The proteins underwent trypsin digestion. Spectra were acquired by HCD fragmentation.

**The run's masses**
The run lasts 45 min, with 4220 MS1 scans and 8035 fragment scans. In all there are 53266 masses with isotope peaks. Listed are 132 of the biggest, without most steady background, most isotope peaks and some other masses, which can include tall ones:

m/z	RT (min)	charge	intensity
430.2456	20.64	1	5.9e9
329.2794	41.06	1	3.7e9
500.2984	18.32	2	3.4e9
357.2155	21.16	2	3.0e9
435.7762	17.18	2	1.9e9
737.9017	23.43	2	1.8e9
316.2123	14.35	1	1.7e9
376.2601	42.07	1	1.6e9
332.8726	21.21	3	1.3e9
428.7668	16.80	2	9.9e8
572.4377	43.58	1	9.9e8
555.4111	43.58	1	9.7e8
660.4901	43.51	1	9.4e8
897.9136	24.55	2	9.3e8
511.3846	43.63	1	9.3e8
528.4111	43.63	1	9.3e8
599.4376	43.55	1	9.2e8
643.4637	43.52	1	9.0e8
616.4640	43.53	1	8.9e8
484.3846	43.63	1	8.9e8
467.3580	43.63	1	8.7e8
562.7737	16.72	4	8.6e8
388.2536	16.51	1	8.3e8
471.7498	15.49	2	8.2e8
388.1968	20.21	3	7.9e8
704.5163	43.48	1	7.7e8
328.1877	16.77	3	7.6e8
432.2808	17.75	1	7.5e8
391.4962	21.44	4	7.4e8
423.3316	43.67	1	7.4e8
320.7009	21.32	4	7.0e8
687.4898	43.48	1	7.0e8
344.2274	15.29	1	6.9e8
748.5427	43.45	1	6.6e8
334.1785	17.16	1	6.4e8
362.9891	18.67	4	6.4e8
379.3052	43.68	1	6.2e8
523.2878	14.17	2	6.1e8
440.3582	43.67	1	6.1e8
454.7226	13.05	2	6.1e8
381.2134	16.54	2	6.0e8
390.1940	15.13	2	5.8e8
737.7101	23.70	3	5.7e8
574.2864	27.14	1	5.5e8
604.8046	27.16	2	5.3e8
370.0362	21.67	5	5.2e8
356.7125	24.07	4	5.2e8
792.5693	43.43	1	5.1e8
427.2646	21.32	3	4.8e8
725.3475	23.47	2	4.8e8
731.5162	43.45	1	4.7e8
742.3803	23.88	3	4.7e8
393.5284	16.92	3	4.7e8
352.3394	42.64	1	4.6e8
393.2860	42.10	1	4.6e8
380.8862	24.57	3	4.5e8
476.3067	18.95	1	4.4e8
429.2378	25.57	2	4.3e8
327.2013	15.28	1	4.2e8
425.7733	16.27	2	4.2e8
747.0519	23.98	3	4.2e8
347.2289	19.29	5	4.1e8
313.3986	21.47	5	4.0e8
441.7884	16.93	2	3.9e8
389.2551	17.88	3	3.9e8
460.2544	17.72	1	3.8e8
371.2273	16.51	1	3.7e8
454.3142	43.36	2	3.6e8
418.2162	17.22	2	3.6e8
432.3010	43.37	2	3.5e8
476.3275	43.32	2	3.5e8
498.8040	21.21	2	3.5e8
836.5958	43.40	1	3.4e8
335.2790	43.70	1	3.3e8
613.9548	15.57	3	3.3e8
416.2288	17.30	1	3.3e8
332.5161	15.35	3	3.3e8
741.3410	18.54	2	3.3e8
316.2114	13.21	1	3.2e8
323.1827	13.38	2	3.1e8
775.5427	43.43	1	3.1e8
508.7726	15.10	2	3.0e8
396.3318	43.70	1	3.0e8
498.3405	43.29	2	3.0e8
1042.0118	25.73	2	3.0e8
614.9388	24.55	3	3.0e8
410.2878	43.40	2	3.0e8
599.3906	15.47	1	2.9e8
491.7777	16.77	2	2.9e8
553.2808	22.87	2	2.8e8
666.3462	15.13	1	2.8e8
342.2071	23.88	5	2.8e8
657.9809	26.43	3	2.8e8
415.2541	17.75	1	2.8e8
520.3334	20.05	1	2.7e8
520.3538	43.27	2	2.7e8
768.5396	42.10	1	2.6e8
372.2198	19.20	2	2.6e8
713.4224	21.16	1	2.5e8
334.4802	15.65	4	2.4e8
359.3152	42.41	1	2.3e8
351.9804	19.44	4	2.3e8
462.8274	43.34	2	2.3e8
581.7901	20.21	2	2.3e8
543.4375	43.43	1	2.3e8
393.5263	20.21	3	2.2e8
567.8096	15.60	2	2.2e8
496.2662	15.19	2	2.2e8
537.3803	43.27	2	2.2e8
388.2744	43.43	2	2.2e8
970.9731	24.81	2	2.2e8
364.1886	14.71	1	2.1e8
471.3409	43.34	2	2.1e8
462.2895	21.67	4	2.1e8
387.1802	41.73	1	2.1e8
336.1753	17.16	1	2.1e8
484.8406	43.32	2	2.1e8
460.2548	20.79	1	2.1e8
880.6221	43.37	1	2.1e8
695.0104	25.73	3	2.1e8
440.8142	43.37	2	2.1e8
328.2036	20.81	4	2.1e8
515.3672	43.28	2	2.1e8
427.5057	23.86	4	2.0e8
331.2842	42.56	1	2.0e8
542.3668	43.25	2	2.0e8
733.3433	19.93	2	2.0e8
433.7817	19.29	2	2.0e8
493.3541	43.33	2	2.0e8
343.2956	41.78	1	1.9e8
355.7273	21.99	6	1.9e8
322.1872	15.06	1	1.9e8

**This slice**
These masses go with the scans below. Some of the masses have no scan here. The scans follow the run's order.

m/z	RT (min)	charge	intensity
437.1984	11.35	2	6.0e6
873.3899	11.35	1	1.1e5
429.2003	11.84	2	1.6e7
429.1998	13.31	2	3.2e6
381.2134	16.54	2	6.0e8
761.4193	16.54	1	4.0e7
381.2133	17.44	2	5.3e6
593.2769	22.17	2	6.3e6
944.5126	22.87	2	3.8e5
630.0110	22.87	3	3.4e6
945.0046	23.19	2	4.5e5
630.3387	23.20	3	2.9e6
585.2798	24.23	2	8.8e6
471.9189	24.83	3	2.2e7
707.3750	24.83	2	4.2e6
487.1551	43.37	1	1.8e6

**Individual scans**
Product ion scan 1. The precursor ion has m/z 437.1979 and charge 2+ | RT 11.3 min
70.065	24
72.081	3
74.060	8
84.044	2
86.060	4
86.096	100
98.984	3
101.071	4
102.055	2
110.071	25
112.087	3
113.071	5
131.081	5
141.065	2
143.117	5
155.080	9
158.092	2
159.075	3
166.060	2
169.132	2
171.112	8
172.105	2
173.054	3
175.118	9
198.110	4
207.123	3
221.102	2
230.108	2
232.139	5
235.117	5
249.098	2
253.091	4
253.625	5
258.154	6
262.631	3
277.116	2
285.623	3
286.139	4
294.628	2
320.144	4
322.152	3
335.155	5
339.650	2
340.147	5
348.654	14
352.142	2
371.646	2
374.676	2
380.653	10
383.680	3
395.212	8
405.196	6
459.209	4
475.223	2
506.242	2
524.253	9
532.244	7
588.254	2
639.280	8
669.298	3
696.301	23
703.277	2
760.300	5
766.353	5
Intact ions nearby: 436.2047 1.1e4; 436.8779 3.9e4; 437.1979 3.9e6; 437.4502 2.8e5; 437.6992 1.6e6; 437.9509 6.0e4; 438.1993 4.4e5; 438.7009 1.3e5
Putative peptide: LGDEHM(+15.99)R (secure)
Fragment annotation:
175.118: y1
322.152: y2
459.209: y3
588.254: y4
294.628: y4++
703.277: y5
352.142: y5++
760.300: y6
380.653: y6++
171.112: b2
286.139: b3
158.092: y1-NH3
258.154: y2-CH4SO
395.212: y3-CH4SO
524.253: y4-CH4SO
262.631: y4-CH4SO++
285.623: y4-H2O++
639.280: y5-CH4SO
320.144: y5-CH4SO++
696.301: y6-CH4SO
348.654: y6-CH4SO++
371.646: y6-H2O++
143.117: a2
405.196: p-CH4SO++
173.054: int GD
84.044: Imm-E-H2O
86.096: Imm-L/I
102.055: Imm-E
110.071: Imm-H
112.087: Imm-R-NH3

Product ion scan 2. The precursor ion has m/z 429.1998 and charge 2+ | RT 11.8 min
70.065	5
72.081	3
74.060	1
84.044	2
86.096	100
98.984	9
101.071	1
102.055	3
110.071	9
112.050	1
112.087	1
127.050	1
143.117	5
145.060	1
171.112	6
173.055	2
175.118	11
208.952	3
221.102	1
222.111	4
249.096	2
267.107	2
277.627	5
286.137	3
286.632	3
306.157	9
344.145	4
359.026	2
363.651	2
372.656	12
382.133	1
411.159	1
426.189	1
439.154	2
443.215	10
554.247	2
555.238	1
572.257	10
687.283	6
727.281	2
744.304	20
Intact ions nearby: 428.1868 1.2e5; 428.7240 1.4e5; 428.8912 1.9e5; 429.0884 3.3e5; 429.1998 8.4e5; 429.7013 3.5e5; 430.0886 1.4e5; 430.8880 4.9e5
Relative to scan 1, this peptide measures about 16.00 Da lighter. The peaks in common include that scan's b2, b3 and y1. Moved by the same mass, divided by the ion's charge: that scan's y2 to 306.157, y3 to 443.215, y4 to 572.257, y4++ to 286.632, y5 to 687.283.
Putative peptide: LGDEHMR (secure)
Fragment annotation:
175.118: y1
306.157: y2
443.215: y3
572.257: y4
286.632: y4++
687.283: y5
344.145: y5++
744.304: y6
372.656: y6++
171.112: b2
286.137: b3
426.189: y3-NH3
554.247: y4-H2O
277.627: y4-H2O++
727.281: y6-NH3
363.651: y6-H2O++
143.117: a2
145.060: int GD-CO
173.055: int GD
249.096: int EH-H2O
267.107: int EH
382.133: int DEH
439.154: int GDEH
84.044: Imm-E-H2O
86.096: Imm-L/I
102.055: Imm-E
110.071: Imm-H
112.087: Imm-R-NH3

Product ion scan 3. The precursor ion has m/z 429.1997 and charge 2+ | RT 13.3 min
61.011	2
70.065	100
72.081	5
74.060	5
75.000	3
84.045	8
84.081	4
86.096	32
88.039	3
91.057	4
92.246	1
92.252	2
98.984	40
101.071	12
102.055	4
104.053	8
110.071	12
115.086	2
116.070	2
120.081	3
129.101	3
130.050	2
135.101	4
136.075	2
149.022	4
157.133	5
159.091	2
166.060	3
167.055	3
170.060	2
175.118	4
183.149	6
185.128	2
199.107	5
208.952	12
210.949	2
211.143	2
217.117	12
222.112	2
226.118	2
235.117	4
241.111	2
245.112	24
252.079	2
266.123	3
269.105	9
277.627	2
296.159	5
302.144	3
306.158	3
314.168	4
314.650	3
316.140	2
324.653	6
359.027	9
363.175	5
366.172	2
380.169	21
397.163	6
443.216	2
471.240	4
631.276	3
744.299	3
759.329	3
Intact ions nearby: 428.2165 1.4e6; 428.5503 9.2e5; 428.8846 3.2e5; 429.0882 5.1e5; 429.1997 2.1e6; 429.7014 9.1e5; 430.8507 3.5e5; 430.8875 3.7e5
Putative peptide: LGDEHMR (uncertain)
Fragment annotation:
175.118: y1
306.158: y2
443.216: y3
744.299: y6
277.627: y4-H2O++
84.045: Imm-E-H2O
86.096: Imm-L/I
88.039: Imm-D
102.055: Imm-E
104.053: Imm-M
110.071: Imm-H

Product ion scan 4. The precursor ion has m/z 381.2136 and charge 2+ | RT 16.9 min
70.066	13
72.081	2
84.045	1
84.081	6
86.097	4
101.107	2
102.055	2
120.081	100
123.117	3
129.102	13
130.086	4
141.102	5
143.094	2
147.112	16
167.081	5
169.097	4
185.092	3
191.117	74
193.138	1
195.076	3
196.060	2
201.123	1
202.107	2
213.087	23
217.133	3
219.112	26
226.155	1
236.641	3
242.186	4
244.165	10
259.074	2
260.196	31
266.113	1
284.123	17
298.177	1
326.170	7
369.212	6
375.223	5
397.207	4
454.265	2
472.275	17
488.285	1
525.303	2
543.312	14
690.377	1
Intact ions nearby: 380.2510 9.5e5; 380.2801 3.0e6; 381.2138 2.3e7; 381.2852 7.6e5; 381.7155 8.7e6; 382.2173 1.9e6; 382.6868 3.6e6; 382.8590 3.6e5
Putative peptide: AFAPDLK (secure)
Fragment annotation:
147.112: y1
260.196: y2
375.223: y3
472.275: y4
236.641: y4++
543.312: y5
690.377: y6
219.112: b2
129.102: y1-H2O
130.086: y1-NH3
242.186: y2-H2O
454.265: y4-H2O
525.303: y5-H2O
191.117: a2
141.102: int AP-CO
169.097: int AP
185.092: int PD-CO
213.087: int PD
284.123: int APD
326.170: int PDL
397.207: int APDL
70.066: Imm-P
84.081: Imm-K-NH3
86.097: Imm-L/I
101.107: Imm-K
120.081: Imm-F

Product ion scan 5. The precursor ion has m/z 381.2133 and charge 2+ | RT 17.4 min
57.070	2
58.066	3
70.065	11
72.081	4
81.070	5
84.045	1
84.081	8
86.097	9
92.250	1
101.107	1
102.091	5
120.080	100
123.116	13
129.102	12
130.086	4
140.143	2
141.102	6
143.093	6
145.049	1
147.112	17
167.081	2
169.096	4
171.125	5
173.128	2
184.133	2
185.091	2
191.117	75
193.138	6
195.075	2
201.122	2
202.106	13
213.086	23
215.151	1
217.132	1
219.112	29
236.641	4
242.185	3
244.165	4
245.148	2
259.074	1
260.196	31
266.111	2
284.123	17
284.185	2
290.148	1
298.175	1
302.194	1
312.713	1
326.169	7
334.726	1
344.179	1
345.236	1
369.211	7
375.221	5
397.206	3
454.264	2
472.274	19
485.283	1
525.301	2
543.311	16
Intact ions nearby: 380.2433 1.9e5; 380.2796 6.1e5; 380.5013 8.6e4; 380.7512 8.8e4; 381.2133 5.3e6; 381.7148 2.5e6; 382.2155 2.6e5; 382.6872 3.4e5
Same precursor as scan 4. Shared peaks include that scan's b2, y1, y2, y3, y4, y4++ and y5.
Putative peptide: AFAPDLK (secure)
Fragment annotation:
147.112: y1
260.196: y2
375.221: y3
472.274: y4
236.641: y4++
543.311: y5
219.112: b2
290.148: b3
129.102: y1-H2O
130.086: y1-NH3
242.185: y2-H2O
454.264: y4-H2O
525.301: y5-H2O
191.117: a2
141.102: int AP-CO
169.096: int AP
185.091: int PD-CO
213.086: int PD
284.123: int APD
326.169: int PDL
397.206: int APDL
70.065: Imm-P
84.081: Imm-K-NH3
86.097: Imm-L/I
101.107: Imm-K
120.080: Imm-F

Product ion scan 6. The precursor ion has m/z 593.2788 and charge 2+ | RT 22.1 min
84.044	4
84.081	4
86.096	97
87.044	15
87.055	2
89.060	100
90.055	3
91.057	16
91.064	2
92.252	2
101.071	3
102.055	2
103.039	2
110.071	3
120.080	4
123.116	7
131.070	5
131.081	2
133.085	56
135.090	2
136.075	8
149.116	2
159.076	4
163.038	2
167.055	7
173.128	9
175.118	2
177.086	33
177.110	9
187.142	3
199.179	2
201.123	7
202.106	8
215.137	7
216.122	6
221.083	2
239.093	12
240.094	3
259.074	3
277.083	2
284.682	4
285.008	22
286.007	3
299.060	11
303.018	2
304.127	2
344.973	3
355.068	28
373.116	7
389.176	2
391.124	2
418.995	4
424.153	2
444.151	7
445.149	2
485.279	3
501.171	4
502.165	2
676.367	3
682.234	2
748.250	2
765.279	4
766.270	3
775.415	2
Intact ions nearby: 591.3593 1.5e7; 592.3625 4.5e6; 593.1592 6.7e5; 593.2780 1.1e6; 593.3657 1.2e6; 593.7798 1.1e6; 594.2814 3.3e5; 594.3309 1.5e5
Putative peptide: EM(+15.99)NAGYTLISA (outside chance)
Fragment annotation:
90.055: y1
177.086: y2
277.083: b2
391.124: b3
159.076: y2-H2O
259.074: b2-H2O
373.116: b3-H2O
444.151: b4-H2O
501.171: b5-H2O
502.165: b5-NH3
765.279: b7-H2O
766.270: b7-NH3
102.055: a1
84.044: Imm-E-H2O
86.096: Imm-L/I
87.055: Imm-N
136.075: Imm-Y

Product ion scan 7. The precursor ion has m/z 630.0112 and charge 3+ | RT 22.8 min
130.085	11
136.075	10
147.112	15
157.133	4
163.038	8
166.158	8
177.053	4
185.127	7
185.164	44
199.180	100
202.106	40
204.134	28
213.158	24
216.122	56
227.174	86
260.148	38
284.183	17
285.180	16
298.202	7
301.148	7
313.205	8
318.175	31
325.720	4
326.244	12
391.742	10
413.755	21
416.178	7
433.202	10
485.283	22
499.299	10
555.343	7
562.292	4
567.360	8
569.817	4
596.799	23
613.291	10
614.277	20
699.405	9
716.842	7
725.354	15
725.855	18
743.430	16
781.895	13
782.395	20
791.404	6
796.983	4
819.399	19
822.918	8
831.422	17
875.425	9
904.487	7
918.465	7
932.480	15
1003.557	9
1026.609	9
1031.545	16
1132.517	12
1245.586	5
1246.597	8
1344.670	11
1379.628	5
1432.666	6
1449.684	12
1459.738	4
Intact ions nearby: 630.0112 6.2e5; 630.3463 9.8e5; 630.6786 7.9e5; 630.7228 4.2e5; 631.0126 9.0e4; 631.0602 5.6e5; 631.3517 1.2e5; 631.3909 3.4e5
Putative peptide: ILVIAADERYLPTDNGK (secure)
Fragment annotation:
147.112: y1
204.134: y2
318.175: y3
433.202: y4
596.799: y10++
1449.684: y13
725.354: y13++
781.895: y14++
831.422: y15++
227.174: b2
326.244: b3
130.085: y1-NH3
301.148: y3-NH3
416.178: y4-NH3
613.291: y6-H2O
614.277: y6-NH3
1432.666: y13-NH3
716.842: y13-NH3++
822.918: y15-NH3++
199.180: a2
157.133: int IA-CO
185.127: int IA
185.164: int LV-CO
213.158: int LV
562.292: int ERYL
136.075: Imm-Y
725.855: y13++ iso1
782.395: y14++ iso1

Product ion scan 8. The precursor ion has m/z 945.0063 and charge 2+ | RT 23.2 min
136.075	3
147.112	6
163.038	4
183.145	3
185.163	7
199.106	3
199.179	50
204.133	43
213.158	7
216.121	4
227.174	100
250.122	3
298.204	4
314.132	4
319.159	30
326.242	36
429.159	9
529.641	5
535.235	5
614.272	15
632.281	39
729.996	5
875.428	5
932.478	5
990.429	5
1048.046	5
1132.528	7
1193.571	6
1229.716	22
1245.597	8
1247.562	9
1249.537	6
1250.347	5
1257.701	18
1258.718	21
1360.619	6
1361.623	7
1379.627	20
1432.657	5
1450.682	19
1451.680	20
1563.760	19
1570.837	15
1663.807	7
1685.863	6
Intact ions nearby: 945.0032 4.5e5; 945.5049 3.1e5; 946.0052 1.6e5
Against scan 7, the neutral mass is about 0.99 Da heavier. Shared peaks include that scan's b2, b3, y1 and y2. Moved by the same mass: that scan's y3 to 319.159, y13 to 1450.682.
Putative peptide: ILVIAADERYLPTDN(+0.98)GK (secure)
Fragment annotation:
147.112: y1
204.133: y2
319.159: y3
535.235: y5
632.281: y6
1193.571: y10
1379.627: y12
1450.682: y13
1563.760: y14
227.174: b2
326.242: b3
1257.701: b11
1570.837: b14
1685.863: b15
614.272: y6-H2O
1361.623: y12-H2O
1432.657: y13-H2O
199.179: a2
1229.716: a11
185.163: int LV-CO
199.106: int PT
213.158: int LV
314.132: int PTD
429.159: int PTDN(+0.98)
136.075: Imm-Y
1451.680: y13 iso1

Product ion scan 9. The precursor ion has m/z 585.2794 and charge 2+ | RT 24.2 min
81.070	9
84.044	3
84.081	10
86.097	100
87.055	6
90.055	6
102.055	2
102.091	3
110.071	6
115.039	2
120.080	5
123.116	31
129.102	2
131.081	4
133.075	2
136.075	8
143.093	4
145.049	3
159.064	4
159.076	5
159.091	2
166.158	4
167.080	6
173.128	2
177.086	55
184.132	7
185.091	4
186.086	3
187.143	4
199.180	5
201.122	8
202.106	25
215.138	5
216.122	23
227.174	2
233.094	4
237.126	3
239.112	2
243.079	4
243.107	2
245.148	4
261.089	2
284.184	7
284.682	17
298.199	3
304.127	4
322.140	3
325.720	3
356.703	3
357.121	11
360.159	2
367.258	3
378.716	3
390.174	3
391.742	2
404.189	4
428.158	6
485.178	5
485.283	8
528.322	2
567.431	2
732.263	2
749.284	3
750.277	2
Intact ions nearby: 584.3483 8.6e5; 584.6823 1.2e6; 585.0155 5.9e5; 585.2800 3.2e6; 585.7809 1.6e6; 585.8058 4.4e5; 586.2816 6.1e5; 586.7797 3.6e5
Putative peptide: EMNAGYTLISA (uncertain)
Fragment annotation:
90.055: y1
177.086: y2
261.089: b2
159.076: y2-H2O
243.079: b2-H2O
357.121: b3-H2O
428.158: b4-H2O
485.178: b5-H2O
749.284: b7-H2O
750.277: b7-NH3
102.055: a1
233.094: a2
173.128: int IS-CO
186.086: int NA
187.143: int TL-CO
199.180: int LI-CO
201.122: int IS
215.138: int TL
227.174: int LI
243.107: int NAG
304.127: int GYT-H2O
322.140: int GYT
84.044: Imm-E-H2O
86.097: Imm-L/I
87.055: Imm-N
136.075: Imm-Y

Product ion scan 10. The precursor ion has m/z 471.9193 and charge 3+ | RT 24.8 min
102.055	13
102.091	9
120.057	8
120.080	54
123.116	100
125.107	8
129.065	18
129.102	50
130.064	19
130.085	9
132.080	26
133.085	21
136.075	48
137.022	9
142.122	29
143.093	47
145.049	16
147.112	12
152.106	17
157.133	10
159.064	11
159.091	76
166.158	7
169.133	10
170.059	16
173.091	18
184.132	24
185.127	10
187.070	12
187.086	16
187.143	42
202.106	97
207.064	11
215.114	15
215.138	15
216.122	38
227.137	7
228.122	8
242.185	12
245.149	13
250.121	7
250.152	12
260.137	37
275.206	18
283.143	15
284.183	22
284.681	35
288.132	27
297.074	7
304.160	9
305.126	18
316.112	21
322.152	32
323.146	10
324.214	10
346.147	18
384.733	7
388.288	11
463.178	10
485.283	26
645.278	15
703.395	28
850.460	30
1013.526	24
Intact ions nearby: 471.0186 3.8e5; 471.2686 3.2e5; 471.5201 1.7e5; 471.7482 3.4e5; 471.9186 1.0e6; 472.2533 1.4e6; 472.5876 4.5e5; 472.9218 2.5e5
Putative peptide: LTWYFGEELKK (probable)
Fragment annotation:
147.112: y1
275.206: y2
388.288: y3
703.395: y6
850.460: y7
1013.526: y8
215.138: b2
129.102: y1-H2O
130.085: y1-NH3
187.143: a2
316.112: int GEE
463.178: int FGEE
102.055: Imm-E
120.080: Imm-F
136.075: Imm-Y
159.091: Imm-W

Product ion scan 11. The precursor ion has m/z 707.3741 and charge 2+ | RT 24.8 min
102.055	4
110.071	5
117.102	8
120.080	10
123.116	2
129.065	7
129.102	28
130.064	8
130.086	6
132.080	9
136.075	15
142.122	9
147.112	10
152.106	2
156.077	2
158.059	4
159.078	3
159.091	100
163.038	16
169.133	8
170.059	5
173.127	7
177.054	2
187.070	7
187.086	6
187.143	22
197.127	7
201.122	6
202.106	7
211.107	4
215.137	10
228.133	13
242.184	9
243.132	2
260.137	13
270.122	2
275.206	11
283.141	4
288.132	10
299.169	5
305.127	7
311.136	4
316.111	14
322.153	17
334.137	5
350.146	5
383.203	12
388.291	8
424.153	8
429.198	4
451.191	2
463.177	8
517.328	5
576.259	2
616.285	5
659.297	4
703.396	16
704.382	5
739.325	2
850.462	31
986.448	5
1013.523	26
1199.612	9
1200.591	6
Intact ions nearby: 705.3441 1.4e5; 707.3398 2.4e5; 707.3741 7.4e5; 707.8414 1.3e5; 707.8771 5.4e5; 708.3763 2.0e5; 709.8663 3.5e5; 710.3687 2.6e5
The same neutral mass as scan 10, in a different charge state and at about the same time. Shared peaks include scan 10's b2, y1, y2, y3, y6, y7 and y8.
Putative peptide: LTWYFGEELKK (secure)
Fragment annotation:
147.112: y1
275.206: y2
388.291: y3
517.328: y4
703.396: y6
850.462: y7
1013.523: y8
1199.612: y9
215.137: b2
129.102: y1-H2O
130.086: y1-NH3
197.127: b2-H2O
383.203: b3-H2O
187.143: a2
187.070: int GE
242.184: int LK
243.132: int EL
260.137: int TW-CO
270.122: int TW-H2O
283.141: int YF-CO
288.132: int TW
311.136: int YF
316.111: int GEE
322.153: int WY-CO
334.137: int FGE
350.146: int WY
429.198: int GEEL
463.177: int FGEE
102.055: Imm-E
120.080: Imm-F
136.075: Imm-Y
159.091: Imm-W

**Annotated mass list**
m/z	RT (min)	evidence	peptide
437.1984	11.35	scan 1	LGDEHM(+15.99)R
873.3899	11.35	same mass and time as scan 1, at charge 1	LGDEHM(+15.99)R
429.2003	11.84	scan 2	LGDEHMR
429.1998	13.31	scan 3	LGDEHMR (only a guess)
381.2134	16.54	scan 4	AFAPDLK
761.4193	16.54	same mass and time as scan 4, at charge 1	AFAPDLK
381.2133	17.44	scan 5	AFAPDLK
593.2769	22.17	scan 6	EM(+15.99)NAGYTLISA (only a guess)
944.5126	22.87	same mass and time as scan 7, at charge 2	ILVIAADERYLPTDNGK
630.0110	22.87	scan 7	ILVIAADERYLPTDNGK
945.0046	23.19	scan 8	ILVIAADERYLPTDN(+0.98)GK
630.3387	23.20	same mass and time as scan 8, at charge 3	ILVIAADERYLPTDN(+0.98)GK
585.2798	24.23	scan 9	EMNAGYTLISA (only a guess)
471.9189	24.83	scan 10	LTWYFGEELKK
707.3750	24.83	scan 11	LTWYFGEELKK
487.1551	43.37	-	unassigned